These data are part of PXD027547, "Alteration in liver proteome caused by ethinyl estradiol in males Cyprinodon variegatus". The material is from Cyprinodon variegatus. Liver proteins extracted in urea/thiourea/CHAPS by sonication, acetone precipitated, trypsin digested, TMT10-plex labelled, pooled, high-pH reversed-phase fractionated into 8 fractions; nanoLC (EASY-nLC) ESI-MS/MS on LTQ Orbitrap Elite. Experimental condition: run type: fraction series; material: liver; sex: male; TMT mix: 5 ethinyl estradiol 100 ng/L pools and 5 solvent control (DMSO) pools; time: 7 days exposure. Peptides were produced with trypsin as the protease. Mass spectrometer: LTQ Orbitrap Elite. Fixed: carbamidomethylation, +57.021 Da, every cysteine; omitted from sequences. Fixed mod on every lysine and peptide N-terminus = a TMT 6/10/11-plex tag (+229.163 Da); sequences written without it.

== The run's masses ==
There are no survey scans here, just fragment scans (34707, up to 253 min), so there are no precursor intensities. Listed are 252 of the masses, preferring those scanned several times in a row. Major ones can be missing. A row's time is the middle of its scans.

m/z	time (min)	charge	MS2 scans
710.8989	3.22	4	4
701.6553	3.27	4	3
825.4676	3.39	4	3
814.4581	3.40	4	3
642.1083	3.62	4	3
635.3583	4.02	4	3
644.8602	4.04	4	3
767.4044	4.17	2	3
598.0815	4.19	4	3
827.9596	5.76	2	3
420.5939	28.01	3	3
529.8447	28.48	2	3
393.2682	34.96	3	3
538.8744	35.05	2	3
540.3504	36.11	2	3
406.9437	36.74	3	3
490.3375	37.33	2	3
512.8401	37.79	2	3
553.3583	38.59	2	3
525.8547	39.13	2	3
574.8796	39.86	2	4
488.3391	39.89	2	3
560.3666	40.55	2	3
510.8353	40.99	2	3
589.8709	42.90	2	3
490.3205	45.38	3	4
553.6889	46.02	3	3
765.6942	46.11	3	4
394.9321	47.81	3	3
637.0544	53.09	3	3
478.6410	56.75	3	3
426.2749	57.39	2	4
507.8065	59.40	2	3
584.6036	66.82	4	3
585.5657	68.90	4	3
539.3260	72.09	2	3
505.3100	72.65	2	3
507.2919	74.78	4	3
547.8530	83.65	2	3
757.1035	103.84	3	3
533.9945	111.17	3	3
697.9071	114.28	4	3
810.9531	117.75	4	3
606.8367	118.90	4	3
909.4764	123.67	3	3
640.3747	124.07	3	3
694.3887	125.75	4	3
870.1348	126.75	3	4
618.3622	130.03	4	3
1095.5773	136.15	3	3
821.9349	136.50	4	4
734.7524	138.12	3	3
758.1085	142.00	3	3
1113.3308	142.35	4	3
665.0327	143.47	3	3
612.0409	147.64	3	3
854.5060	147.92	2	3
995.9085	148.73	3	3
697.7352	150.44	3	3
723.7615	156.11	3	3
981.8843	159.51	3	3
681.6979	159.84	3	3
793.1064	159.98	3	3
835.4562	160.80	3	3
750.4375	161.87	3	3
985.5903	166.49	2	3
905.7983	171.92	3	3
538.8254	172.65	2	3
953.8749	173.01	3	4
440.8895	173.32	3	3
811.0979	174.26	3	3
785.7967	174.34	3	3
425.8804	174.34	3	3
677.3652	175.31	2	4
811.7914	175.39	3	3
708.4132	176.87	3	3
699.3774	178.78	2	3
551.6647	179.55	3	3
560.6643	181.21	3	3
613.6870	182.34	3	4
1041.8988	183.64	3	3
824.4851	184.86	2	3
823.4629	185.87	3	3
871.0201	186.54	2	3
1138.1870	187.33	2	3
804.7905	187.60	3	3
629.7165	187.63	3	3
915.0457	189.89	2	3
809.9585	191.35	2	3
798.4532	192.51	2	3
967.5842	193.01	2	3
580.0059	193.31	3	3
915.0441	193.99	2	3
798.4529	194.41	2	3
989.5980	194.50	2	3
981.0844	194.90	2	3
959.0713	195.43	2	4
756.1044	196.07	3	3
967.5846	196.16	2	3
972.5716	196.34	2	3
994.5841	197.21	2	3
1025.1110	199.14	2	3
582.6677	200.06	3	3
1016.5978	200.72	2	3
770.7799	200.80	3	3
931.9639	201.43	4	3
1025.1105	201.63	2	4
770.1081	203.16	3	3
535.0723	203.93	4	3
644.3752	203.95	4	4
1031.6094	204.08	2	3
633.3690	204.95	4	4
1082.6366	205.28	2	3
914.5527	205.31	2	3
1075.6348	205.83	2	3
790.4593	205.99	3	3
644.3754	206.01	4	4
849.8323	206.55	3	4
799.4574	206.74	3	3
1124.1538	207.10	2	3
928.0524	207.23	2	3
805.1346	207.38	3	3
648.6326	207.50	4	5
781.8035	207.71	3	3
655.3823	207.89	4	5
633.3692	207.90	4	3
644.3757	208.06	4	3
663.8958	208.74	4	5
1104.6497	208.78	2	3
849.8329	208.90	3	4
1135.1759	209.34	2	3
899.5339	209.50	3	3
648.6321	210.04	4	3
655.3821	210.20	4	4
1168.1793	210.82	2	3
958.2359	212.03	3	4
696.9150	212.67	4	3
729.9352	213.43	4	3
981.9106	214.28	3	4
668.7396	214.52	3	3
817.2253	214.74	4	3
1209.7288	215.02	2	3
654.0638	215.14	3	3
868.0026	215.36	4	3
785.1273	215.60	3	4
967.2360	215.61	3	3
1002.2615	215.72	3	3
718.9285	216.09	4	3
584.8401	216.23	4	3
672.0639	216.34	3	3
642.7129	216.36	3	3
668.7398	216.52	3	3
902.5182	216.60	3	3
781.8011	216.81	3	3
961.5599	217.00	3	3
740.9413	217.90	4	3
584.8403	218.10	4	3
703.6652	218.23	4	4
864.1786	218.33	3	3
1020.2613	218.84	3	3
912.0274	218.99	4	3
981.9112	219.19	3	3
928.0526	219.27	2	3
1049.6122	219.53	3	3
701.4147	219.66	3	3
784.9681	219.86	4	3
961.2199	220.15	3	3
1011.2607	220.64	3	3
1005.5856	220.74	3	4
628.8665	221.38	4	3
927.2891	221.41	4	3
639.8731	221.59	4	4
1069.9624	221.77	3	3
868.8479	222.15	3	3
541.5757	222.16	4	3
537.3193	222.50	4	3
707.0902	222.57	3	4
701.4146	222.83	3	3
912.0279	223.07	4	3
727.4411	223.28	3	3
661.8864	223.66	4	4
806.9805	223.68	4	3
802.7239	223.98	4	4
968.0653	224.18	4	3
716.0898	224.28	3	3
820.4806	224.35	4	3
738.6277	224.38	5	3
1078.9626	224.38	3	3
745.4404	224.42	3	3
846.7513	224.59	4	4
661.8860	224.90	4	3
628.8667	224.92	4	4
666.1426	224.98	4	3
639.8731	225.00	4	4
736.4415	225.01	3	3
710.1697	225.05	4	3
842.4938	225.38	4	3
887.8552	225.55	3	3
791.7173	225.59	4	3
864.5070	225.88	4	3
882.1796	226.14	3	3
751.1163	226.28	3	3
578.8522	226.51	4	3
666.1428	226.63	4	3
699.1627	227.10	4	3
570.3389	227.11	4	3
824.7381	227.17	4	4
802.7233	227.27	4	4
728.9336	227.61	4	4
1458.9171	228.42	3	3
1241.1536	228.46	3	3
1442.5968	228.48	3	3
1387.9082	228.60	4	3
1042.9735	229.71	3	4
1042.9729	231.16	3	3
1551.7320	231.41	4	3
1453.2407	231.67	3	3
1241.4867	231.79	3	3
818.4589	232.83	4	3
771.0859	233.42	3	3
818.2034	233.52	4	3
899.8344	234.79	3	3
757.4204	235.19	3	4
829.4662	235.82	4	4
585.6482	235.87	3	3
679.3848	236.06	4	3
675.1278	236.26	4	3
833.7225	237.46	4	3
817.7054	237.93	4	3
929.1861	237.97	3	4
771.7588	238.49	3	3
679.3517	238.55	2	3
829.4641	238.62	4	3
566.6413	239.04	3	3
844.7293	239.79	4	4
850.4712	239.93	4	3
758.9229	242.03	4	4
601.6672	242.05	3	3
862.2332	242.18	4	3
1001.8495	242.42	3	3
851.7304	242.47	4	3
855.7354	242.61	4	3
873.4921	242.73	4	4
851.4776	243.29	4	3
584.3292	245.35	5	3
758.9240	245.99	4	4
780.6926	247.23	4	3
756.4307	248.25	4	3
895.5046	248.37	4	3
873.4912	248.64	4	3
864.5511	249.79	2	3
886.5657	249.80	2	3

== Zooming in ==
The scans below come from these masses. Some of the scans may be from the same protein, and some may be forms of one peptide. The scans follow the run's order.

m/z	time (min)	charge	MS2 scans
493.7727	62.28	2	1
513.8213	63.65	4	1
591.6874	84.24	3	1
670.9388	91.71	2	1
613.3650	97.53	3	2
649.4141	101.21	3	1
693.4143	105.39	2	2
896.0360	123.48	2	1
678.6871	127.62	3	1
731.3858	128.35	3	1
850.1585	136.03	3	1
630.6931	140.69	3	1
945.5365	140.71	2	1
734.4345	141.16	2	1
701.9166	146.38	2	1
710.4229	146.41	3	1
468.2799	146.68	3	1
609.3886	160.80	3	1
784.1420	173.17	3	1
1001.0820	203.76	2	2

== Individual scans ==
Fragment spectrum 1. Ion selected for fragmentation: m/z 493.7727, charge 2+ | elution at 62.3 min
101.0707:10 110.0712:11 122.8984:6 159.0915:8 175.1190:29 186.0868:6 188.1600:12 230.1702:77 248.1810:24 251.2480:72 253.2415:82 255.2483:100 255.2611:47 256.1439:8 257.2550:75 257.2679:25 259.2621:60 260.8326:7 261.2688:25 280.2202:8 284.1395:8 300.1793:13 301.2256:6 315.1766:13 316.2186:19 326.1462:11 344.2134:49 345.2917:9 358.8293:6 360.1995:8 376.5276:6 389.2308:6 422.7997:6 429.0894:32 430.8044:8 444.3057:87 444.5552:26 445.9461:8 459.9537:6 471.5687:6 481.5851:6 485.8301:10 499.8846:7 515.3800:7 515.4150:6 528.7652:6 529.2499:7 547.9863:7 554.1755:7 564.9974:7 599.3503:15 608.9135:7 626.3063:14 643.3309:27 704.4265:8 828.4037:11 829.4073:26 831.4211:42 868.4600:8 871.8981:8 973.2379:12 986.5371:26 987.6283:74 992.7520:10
Possible sequences: not identified

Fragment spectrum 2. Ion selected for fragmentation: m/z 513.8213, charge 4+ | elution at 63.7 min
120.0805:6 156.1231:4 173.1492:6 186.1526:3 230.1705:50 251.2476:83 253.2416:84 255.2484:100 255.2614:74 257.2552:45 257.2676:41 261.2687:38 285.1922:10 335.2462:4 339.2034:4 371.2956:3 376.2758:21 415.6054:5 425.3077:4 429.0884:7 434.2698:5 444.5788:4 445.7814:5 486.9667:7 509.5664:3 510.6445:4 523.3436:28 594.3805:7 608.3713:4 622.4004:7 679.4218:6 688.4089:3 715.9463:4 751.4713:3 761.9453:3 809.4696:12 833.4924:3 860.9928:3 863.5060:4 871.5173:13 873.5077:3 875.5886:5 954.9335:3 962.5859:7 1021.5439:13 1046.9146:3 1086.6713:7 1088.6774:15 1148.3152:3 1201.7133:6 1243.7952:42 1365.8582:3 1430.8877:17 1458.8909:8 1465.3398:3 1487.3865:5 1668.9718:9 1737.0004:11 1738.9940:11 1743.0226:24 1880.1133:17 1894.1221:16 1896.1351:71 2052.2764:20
Possible sequences:
  SKKPDNTAFK, probability 99%
Annotation:
120.0805,imm. F
230.1705,tag ion
376.2758,y1+
486.9667,b7+++
509.5664,precursor-NH3++++
510.6445,b8+++
523.3436,y2+
594.3805,y3+
622.4004,b5++
679.4218,b6++
809.4696,y5+
1021.5439,y7+
1243.7952,b5+
1430.8877,a7+
1458.8909,b7+

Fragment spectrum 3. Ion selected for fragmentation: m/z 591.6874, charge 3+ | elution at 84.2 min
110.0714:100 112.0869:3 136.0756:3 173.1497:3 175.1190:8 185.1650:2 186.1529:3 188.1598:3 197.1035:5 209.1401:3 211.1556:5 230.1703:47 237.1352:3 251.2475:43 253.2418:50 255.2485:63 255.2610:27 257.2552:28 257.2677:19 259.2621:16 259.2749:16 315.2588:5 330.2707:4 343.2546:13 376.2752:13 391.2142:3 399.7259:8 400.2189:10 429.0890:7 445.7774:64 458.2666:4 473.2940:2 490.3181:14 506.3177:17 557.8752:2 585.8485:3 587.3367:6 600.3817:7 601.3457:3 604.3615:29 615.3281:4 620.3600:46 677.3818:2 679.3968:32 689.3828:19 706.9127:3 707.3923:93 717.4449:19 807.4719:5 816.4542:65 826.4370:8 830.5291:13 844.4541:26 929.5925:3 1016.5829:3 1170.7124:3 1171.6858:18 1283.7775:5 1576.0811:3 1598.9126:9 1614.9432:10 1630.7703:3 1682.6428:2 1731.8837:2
Possible sequences:
  IYNSHVIINNK, probability 99%
Annotation:
110.0714,imm. H
136.0756,imm. Y
209.1401,int(HV-CO)
230.1703,tag ion
237.1352,int(HV)
315.2588,a1+
343.2546,b1+
376.2752,y1+
473.2940,y2-NH3+
490.3181,y2+
506.3177,b2+
587.3367,y3-NH3+
604.3615,y3+
620.3600,b3+
679.3968,a4+
689.3828,b4-H2O+
707.3923,b4+
717.4449,y4+
816.4542,a5+
826.4370,b5-H2O+
830.5291,y5+
844.4541,b5+
929.5925,y6+

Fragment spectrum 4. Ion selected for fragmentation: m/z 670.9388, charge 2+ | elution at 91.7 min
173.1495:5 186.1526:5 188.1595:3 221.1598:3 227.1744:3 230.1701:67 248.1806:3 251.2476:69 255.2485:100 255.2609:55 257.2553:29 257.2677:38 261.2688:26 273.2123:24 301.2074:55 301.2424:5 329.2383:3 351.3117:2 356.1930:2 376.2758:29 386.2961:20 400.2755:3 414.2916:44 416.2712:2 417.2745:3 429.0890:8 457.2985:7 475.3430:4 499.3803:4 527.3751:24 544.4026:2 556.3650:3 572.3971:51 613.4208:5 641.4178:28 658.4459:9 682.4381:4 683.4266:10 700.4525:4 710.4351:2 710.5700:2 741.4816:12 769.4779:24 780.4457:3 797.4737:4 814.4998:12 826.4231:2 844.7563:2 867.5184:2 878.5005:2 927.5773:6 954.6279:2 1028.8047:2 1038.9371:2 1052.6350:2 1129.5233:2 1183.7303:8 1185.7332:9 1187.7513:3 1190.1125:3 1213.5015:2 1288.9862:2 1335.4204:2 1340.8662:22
Possible sequences:
  AILNQPVK, probability 99%
Annotation:
230.1701,tag ion
273.2123,a1+
301.2074,b1+
356.1930,int(LNQ)
376.2758,y1+
386.2961,a2+
414.2916,b2+
475.3430,y2+
499.3803,a3+
527.3751,b3+
572.3971,y3+
613.4208,a4+
641.4178,b4+
683.4266,y4-NH3+
700.4525,y4+
741.4816,a5+
769.4779,b5+
797.4737,y5-NH3+
814.4998,y5+
927.5773,y6+
1340.8662,precursor+

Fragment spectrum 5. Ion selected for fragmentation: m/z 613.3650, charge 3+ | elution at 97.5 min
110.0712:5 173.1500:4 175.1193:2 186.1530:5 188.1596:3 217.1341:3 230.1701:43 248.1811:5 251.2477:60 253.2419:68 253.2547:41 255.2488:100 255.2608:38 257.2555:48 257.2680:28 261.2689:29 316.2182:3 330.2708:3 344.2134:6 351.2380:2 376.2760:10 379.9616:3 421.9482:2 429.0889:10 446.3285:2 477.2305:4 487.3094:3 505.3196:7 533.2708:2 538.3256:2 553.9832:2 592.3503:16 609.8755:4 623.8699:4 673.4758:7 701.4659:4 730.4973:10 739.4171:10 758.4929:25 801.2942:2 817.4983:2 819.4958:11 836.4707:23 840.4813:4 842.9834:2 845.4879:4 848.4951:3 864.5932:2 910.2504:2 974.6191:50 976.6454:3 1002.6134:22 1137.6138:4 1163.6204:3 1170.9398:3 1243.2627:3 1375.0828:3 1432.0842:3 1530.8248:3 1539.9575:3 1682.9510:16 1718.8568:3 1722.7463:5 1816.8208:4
Possible sequences:
  NKGPFPFSEK, probability 99%
Annotation:
230.1701,tag ion
316.2182,a1+
344.2134,b1+
351.2380,b2++
376.2760,y1+
487.3094,y2-H2O+
505.3196,y2+
592.3503,y3+
623.8699,b7++
673.4758,a2+
701.4659,b2+
730.4973,a3+
739.4171,y4+
758.4929,b3+
836.4707,y5+
974.6191,a5+
1002.6134,b5+
1137.6138,y8+

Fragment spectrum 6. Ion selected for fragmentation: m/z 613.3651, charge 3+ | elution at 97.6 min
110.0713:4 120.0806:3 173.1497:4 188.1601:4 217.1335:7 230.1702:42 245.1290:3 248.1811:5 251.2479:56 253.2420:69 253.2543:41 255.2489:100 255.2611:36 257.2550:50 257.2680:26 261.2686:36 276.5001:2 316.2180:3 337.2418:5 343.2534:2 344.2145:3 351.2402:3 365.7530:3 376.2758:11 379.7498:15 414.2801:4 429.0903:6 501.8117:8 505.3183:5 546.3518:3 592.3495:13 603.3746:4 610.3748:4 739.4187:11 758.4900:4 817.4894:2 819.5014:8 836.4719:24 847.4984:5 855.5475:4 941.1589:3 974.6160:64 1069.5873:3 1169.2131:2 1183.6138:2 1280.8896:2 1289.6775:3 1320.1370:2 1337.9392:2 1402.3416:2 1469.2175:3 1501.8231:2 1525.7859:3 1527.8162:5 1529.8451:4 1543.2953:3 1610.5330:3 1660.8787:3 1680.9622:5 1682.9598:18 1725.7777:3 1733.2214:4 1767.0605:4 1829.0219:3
The same precursor as scan 5 and at about the same time. Shared peaks include scan 5's b1+, b2++, b3+, y1+, y2+, y3+, y4+ and y5+.
Possible sequences:
  NKGPFPFSEK, probability 90%
Annotation:
120.0806,imm. F
230.1702,tag ion
316.2180,a1+
344.2145,b1+
351.2402,b2++
376.2758,y1+
379.7498,b3++
501.8117,b5++
505.3183,y2+
592.3495,y3+
739.4187,y4+
758.4900,b3+
836.4719,y5+
855.5475,b4+

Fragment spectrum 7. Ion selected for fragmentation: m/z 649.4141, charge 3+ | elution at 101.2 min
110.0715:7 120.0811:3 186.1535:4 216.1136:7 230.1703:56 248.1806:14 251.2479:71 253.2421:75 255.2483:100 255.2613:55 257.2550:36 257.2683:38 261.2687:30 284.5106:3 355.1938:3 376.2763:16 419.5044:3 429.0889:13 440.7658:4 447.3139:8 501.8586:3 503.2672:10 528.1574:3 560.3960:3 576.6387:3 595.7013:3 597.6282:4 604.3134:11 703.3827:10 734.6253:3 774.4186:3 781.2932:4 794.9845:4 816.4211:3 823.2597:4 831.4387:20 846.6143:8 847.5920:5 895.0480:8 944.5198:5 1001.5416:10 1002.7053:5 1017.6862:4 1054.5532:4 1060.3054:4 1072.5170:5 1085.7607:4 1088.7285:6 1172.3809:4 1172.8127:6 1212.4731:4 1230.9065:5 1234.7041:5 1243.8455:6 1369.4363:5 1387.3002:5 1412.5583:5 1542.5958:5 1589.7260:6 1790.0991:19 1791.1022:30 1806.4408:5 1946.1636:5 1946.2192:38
Possible sequences:
  GTDTVAGIGVIKK, probability 90%
Annotation:
230.1703,tag ion
376.2763,y1+
501.8586,y5++
503.2672,b3+
604.3134,b4+
703.3827,b5+
774.4186,b6+
831.4387,b7+
846.6143,y3+
944.5198,b8+
1001.5416,b9+
1002.7053,y5+
1172.8127,y7+
1243.8455,y8+
1946.2192,precursor+

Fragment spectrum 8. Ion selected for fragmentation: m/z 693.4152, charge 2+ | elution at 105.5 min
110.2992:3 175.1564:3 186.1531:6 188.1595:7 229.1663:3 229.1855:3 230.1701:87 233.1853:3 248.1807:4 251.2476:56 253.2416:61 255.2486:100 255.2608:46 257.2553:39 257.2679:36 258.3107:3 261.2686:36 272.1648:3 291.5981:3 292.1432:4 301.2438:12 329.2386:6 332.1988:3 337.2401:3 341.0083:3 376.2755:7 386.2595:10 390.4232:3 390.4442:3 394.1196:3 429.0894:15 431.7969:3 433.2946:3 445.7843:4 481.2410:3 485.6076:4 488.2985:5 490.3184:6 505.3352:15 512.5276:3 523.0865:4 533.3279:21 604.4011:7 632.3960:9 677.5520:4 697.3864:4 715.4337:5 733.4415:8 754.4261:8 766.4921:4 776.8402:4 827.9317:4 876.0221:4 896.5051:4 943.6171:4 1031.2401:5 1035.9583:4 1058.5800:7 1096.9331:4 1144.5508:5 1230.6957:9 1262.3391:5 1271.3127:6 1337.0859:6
Possible sequences:
  VGFVTYNK, probability 90%
Annotation:
230.1701,tag ion
301.2438,a1+
329.2386,b1+
376.2755,y1+
386.2595,b2+
490.3184,y2+
505.3352,a3+
533.3279,b3+
604.4011,a4+
632.3960,b4+
715.4337,b5-H2O+
733.4415,b5+
754.4261,y4+
896.5051,b6+

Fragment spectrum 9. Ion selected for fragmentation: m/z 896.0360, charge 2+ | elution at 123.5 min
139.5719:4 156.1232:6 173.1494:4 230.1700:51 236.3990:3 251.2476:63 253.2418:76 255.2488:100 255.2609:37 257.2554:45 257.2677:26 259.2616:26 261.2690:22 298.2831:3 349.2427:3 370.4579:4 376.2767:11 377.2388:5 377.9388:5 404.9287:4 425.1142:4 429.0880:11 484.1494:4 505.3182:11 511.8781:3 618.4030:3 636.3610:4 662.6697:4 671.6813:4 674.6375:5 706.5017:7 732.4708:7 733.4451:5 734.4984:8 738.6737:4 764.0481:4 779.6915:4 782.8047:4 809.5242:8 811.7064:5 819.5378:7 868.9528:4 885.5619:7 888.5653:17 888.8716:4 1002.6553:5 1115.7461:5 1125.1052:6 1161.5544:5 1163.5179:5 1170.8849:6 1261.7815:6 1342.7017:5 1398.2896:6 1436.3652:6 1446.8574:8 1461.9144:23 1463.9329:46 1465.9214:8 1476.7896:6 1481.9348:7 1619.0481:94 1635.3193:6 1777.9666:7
Possible sequences: unassigned

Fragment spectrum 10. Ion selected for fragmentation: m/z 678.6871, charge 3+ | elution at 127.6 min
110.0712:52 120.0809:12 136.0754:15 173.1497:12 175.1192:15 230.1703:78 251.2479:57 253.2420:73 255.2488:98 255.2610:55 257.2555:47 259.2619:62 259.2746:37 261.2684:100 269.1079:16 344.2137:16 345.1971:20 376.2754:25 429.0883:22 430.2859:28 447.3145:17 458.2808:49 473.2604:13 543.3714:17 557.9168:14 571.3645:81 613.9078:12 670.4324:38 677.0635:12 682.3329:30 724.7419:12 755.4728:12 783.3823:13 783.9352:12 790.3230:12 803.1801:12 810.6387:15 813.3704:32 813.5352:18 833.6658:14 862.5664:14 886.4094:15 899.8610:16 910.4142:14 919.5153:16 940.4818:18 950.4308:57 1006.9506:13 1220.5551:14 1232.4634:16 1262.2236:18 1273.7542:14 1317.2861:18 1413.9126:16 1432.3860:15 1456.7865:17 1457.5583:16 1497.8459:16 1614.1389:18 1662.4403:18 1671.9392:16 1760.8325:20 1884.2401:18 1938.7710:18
Possible sequences:
  DILVNQTAHMLACYR, probability 98%
Annotation:
110.0712,imm. H
136.0754,imm. Y
175.1192,y1+
230.1703,tag ion
345.1971,b1+
430.2859,a2+
458.2808,b2+
543.3714,a3+
571.3645,b3+
670.4324,b4+
682.3329,y5+
813.3704,y6+
950.4308,y7+

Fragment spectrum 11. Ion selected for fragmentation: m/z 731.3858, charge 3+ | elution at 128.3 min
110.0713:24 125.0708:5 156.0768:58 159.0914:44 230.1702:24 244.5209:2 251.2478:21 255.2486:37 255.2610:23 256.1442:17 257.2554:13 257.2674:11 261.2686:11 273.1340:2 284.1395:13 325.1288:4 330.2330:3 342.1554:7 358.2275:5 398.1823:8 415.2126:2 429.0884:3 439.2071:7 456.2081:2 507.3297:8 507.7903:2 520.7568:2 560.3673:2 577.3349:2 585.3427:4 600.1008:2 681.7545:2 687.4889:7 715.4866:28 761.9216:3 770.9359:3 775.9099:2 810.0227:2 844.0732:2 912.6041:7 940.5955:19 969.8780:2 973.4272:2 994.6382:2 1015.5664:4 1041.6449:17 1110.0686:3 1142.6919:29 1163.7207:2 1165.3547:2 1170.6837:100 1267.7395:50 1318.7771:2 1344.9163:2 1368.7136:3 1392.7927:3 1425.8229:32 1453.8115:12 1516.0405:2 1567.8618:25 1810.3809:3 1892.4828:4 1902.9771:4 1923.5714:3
Possible sequences:
  QKPQTEPWNWPWH, probability 99%
Annotation:
110.0713,imm. H
156.0768,y1+
159.0914,imm. W
230.1702,tag ion
256.1442,int(PW-CO)
284.1395,int(PW)
330.2330,a1+
342.1554,y2+
358.2275,b1+
398.1823,int(PWN)
439.2071,y3+
456.2081,int(PQTE)
577.3349,b6-NH3++
687.4889,a2+
715.4866,b2+
912.6041,a4+
940.5955,b4+
1041.6449,b5+
1142.6919,a6+
1170.6837,b6+
1267.7395,b7+
1425.8229,a8+
1453.8115,b8+
1567.8618,b9+

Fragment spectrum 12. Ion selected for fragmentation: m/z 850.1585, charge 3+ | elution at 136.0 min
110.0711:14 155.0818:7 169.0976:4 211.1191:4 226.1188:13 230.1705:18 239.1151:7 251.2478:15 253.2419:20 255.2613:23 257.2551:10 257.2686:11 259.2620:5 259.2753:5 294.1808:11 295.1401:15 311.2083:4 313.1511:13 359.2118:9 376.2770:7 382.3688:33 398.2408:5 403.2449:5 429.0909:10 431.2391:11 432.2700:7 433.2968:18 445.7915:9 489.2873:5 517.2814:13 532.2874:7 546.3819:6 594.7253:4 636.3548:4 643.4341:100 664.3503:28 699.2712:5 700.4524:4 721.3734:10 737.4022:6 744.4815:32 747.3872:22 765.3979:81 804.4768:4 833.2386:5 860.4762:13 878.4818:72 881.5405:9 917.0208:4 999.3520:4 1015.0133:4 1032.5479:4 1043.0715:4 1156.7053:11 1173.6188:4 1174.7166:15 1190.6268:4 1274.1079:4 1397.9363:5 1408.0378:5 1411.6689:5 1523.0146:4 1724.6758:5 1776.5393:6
Possible sequences:
  ESAFTIPGASLAPPVHTPIGK, probability 99%
Annotation:
110.0711,imm. H
155.0818,int(PG)
169.0976,int(AP)
211.1191,int(HT-CO)
226.1188,int(PGA)
230.1705,tag ion
239.1151,int(HT)
294.1808,int(PPV)
313.1511,int(PGAS)
359.2118,b1+
376.2770,y1+
431.2391,int(PPVH)
432.2700,y6-H2O++
433.2968,y2+
489.2873,a3+
517.2814,b3+
532.2874,int(PPVHT)
546.3819,y3+
636.3548,a4+
643.4341,y4+
664.3503,b4+
737.4022,a5+
744.4815,y5+
747.3872,b5-H2O+
765.3979,b5+
860.4762,b6-H2O+
878.4818,b6+
881.5405,y6+
1032.5479,b8+
1156.7053,y9-H2O+
1174.7166,y9+
1190.6268,b10+

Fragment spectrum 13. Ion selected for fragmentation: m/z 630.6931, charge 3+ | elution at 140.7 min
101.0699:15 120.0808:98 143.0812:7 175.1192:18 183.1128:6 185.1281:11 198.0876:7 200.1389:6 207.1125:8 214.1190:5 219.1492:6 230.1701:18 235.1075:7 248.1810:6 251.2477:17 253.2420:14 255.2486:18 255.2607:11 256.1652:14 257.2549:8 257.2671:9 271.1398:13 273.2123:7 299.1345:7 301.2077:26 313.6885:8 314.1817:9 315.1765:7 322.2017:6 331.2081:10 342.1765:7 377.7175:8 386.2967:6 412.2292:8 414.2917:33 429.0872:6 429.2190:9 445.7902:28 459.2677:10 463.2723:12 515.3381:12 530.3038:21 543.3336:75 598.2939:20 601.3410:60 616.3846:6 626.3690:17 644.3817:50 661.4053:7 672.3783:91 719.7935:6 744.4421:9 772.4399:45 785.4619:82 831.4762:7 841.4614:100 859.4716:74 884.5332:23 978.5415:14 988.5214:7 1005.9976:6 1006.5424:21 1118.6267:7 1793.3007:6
Possible sequences:
  AIETQSFVLAAAQVGR, probability 99%
Annotation:
101.0699,imm. Q
120.0808,imm. F
143.0812,int(AA)
175.1192,y1+
185.1281,int(LA)
207.1125,int(SF-CO)
214.1190,int(AAA)
230.1701,tag ion
235.1075,int(SF)
256.1652,int(LAA)
271.1398,int(AAQ)
273.2123,a1+
301.2077,b1+
314.1817,y3-NH3+
331.2081,y3+
342.1765,int(AAAQ)
386.2967,a2+
414.2917,b2+
459.2677,y4+
515.3381,a3+
530.3038,y5+
543.3336,b3+
601.3410,y6+
616.3846,a4+
626.3690,b4-H2O+
644.3817,b4+
672.3783,y7+
744.4421,a5+
772.4399,b5+
785.4619,y8+
831.4762,a6+
841.4614,b6-H2O+
859.4716,b6+
884.5332,y9+
978.5415,a7+
988.5214,b7-H2O+
1006.5424,b7+
1118.6267,y11+

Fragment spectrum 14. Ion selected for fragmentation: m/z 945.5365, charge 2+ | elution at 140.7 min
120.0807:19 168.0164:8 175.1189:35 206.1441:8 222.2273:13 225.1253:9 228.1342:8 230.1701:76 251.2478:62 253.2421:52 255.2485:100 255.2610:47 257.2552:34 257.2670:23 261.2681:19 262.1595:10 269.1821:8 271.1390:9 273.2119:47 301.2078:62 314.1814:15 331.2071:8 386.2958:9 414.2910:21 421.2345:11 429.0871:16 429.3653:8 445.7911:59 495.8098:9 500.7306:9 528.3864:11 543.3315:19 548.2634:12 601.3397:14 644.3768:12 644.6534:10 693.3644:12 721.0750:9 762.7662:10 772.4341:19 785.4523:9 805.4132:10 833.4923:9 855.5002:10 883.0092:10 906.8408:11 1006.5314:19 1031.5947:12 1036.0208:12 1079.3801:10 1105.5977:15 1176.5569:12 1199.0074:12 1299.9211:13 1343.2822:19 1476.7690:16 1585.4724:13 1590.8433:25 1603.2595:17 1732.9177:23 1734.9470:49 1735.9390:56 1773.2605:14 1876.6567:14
The same neutral mass as scan 13, at another charge and at about the same time. The peaks in common include that scan's b3+, b4+, b5+, b7+, y1+, y3+, y6+ and y8+.
Possible sequences:
  AIETQSFVLAAAQVGR, probability 99%
Annotation:
120.0807,imm. F
175.1189,y1+
230.1701,tag ion
271.1390,int(AAQ)
273.2119,a1+
301.2078,b1+
314.1814,y3-NH3+
331.2071,y3+
386.2958,a2+
414.2910,b2+
543.3315,b3+
601.3397,y6+
644.3768,b4+
772.4341,b5+
785.4523,y8+
1006.5314,b7+
1031.5947,y10+
1105.5977,b8+
1476.7690,y14+

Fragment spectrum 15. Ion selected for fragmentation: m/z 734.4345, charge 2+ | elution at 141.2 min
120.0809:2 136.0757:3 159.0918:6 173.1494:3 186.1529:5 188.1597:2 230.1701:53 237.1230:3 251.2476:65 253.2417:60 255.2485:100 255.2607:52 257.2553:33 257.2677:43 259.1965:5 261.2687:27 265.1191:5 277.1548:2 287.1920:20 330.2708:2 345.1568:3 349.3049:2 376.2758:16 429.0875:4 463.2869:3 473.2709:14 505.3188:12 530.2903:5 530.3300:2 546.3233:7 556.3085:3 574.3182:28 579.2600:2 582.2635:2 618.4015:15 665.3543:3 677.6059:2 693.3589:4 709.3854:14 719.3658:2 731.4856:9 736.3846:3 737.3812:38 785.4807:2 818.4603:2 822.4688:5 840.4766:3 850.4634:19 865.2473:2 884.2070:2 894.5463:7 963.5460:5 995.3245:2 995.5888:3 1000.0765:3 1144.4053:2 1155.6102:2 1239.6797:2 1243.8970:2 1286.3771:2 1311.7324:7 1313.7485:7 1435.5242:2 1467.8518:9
Possible sequences:
  GWTYILEK, probability 99%
Annotation:
136.0757,imm. Y
159.0918,imm. W
230.1701,tag ion
259.1965,a1+
287.1920,b1+
376.2758,y1+
473.2709,b2+
505.3188,y2+
546.3233,a3+
556.3085,b3-H2O+
574.3182,b3+
618.4015,y3+
709.3854,a4+
719.3658,b4-H2O+
731.4856,y4+
737.3812,b4+
822.4688,a5+
850.4634,b5+
894.5463,y5+
963.5460,b6+
995.5888,y6+
1467.8518,precursor+

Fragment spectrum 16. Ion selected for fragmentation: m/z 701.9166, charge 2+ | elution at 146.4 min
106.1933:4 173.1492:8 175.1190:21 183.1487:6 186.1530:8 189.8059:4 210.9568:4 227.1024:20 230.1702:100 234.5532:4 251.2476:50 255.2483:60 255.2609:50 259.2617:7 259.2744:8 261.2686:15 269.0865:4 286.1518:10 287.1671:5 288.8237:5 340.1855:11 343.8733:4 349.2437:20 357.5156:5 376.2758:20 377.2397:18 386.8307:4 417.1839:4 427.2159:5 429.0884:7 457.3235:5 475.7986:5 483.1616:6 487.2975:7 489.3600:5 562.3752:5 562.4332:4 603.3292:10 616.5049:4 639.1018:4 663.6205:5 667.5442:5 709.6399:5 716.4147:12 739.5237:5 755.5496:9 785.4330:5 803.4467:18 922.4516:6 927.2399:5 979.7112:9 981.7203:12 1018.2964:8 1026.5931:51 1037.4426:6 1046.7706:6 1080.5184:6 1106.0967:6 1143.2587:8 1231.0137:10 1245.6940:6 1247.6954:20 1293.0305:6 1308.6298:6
Possible sequences:
  FPELSLALQR, probability 98%
Annotation:
175.1190,y1+
230.1702,tag ion
286.1518,y2-NH3+
340.1855,int(PEL)
349.2437,a1+
377.2397,b1+
427.2159,int(PELS)
487.2975,y4+
603.3292,b3+
716.4147,b4+
785.4330,b5-H2O+
803.4467,b5+
1026.5931,y9+

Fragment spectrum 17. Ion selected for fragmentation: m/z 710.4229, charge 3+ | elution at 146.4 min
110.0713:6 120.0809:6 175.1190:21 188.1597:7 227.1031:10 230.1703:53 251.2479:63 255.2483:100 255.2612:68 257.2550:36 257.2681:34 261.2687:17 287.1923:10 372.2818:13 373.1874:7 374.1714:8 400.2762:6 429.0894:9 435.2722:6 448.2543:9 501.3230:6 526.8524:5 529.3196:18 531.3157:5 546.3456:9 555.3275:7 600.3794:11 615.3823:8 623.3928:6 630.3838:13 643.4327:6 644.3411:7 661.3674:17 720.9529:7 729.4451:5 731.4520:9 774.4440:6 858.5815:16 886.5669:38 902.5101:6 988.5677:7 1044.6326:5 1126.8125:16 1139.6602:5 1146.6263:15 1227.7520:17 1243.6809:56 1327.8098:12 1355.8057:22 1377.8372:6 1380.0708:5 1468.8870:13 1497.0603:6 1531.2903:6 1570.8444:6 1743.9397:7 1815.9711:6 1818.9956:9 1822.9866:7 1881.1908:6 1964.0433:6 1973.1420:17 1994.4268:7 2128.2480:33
Possible sequences:
  GIEKPPFQLPEFIR, probability 99%
Annotation:
120.0809,imm. F
175.1190,y1+
230.1703,tag ion
287.1923,b1+
372.2818,a2+
373.1874,int(PFQ)
374.1714,int(PEF)
400.2762,b2+
435.2722,y3+
501.3230,a3+
529.3196,b3+
644.3411,y5-NH3+
661.3674,y5+
774.4440,y6+
858.5815,a4+
886.5669,b4+
902.5101,y7+
1146.6263,y9+
1227.7520,b7+
1243.6809,y10+
1327.8098,a8+
1355.8057,b8+
1468.8870,b9+

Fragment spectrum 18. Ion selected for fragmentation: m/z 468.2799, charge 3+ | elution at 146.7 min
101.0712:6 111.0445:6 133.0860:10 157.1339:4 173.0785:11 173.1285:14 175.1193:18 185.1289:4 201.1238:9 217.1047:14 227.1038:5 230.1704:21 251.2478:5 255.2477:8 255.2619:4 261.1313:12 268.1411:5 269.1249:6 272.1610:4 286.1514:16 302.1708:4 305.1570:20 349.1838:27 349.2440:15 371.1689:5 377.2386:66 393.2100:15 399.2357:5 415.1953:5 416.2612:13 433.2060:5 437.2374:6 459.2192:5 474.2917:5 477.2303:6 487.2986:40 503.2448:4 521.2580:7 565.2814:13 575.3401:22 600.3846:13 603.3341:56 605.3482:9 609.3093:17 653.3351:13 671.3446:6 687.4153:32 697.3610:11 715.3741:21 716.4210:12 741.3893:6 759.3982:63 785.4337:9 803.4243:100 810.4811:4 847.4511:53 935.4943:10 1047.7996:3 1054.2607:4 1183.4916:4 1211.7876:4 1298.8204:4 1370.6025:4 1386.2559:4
The same neutral mass as scan 16, at another charge and at about the same time. The peaks in common include that scan's b1+, b3+, b4+, y1+ and y4+.
Possible sequences:
  FPELSLALQR, probability 99%
Annotation:
101.0712,imm. Q
175.1193,y1+
230.1704,tag ion
272.1610,int(SLA)
286.1514,y2-NH3+
349.2440,a1+
377.2386,b1+
399.2357,y3-NH3+
416.2612,y3+
474.2917,b2+
487.2986,y4+
575.3401,a3+
600.3846,y5+
603.3341,b3+
687.4153,y6+
716.4210,b4+
785.4337,b5-H2O+

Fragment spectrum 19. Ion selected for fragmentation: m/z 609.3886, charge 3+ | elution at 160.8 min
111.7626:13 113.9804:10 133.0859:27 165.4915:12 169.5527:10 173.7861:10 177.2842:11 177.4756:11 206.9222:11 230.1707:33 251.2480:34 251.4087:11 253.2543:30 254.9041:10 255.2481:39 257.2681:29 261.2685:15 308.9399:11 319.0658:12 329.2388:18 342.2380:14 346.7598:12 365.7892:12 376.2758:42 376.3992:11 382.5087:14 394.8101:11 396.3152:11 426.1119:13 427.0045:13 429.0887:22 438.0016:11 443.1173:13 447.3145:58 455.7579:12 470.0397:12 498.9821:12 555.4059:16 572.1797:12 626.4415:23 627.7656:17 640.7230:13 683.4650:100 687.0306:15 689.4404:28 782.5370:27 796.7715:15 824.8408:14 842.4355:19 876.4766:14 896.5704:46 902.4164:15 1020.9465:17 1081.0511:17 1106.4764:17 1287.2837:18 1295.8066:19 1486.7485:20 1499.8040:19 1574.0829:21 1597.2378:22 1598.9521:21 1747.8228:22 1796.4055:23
Possible sequences:
  VLLAGVGGLGAELAK, probability 99%
Annotation:
230.1707,tag ion
329.2388,b1+
376.2758,y1+
447.3145,y2+
555.4059,b3+
626.4415,b4+
683.4650,b5+
689.4404,y4+
782.5370,b6+
896.5704,b8+

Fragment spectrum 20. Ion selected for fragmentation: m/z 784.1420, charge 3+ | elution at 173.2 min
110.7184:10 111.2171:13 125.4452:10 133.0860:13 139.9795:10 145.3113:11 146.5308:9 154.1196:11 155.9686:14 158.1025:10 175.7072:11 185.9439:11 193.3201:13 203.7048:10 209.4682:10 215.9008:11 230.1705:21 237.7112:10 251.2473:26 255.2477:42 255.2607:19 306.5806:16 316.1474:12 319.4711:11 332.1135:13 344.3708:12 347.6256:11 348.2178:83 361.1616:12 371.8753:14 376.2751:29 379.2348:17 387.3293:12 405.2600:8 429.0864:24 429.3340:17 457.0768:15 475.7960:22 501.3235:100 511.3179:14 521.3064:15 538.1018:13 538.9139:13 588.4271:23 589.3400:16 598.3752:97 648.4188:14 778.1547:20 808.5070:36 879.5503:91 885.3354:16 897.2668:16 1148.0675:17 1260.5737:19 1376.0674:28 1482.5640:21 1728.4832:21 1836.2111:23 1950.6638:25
Possible sequences:
  GTLPPLAAAVGGIASQEVLK, probability 90%
Annotation:
230.1705,tag ion
376.2751,y1+
379.2348,int(PPLA)
501.3235,b3+
521.3064,int(PPLAAA)
588.4271,y3+
598.3752,b4+
808.5070,b6+
879.5503,b7+

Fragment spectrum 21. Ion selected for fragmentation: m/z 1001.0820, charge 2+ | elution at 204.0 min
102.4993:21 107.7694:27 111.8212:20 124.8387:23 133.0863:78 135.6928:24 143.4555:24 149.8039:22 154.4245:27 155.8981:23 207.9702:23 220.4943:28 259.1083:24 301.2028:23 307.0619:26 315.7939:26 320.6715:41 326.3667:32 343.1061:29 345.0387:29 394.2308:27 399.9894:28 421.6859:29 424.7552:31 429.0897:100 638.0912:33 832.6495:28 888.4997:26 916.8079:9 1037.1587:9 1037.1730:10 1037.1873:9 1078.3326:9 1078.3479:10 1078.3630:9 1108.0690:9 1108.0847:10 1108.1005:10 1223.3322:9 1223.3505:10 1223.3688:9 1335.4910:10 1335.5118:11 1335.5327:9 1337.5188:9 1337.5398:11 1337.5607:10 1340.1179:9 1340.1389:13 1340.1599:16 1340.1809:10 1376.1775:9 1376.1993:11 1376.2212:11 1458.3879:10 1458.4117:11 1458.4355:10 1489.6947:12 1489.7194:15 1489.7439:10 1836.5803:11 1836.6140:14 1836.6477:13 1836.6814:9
Possible sequences: no confident match

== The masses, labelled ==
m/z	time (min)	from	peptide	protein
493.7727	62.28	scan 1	unlabelled	-
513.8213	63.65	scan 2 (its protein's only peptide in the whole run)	SKKPDNTAFK	Cell cycle control protein (A0A3Q2DYA0) (rests on one peptide)
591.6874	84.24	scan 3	IYNSHVIINNK	Deaminated glutathione amidase (A0A3Q2CZY5)
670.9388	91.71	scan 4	AILNQPVK	SEC24 homolog D, COPII coat complex component (A0A3Q2GRL7)
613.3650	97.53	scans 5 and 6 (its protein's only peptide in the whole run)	NKGPFPFSEK	Clathrin interactor 1a (A0A3Q2CV49) (rests on one peptide)
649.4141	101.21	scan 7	GTDTVAGIGVIKK	Nicotinamide phosphoribosyltransferase (A0A3Q2C6D6)
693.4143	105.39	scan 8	VGFVTYNK	SEC24 homolog D, COPII coat complex component (A0A3Q2GRL7)
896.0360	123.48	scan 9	unlabelled	-
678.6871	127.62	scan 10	DILVNQTAHMLACYR	SEC24 homolog D, COPII coat complex component (A0A3Q2GRL7)
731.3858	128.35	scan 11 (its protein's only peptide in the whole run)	QKPQTEPWNWPWH	ATP8 (rests on one peptide)
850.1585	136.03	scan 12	ESAFTIPGASLAPPVHTPIGK	Deaminated glutathione amidase (A0A3Q2CZY5)
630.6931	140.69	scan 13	AIETQSFVLAAAQVGR	Deaminated glutathione amidase (A0A3Q2CZY5)
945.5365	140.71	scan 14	AIETQSFVLAAAQVGR	Deaminated glutathione amidase (A0A3Q2CZY5)
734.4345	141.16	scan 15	GWTYILEK	Nicotinamide phosphoribosyltransferase (A0A3Q2C6D6)
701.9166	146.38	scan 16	FPELSLALQR	Deaminated glutathione amidase (A0A3Q2CZY5)
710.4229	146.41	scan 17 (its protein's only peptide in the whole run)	GIEKPPFQLPEFIR	Splicing factor 3b, subunit 2 (A0A3Q2DP68) (rests on one peptide)
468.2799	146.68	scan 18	FPELSLALQR	Deaminated glutathione amidase (A0A3Q2CZY5)
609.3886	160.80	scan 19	VLLAGVGGLGAELAK	SUMO-activating enzyme subunit 1 (A0A3Q2CPI2)
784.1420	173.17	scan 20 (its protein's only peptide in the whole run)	GTLPPLAAAVGGIASQEVLK	Ubiquitin-like modifier-activating enzyme 6 (A0A3Q2EE93) (rests on one peptide)
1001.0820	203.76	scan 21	unlabelled	-

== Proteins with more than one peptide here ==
- Scans 3, 12, 13, 14, 16 and 18: 4 peptides of Deaminated glutathione amidase (A0A3Q2CZY5). These scans cover residues 125-135, 161-181, 192-201 and 230-245 of its 311 residues.
- Scans 4, 8 and 10: 3 peptides of SEC24 homolog D, COPII coat complex component (A0A3Q2GRL7). These scans cover residues 570-577, 881-888 and 892-906 of its 1118 residues.
- Scans 7 and 15: 2 peptides of Nicotinamide phosphoribosyltransferase (A0A3Q2C6D6). These scans cover residues 99-106 and 216-228 of its 491 residues.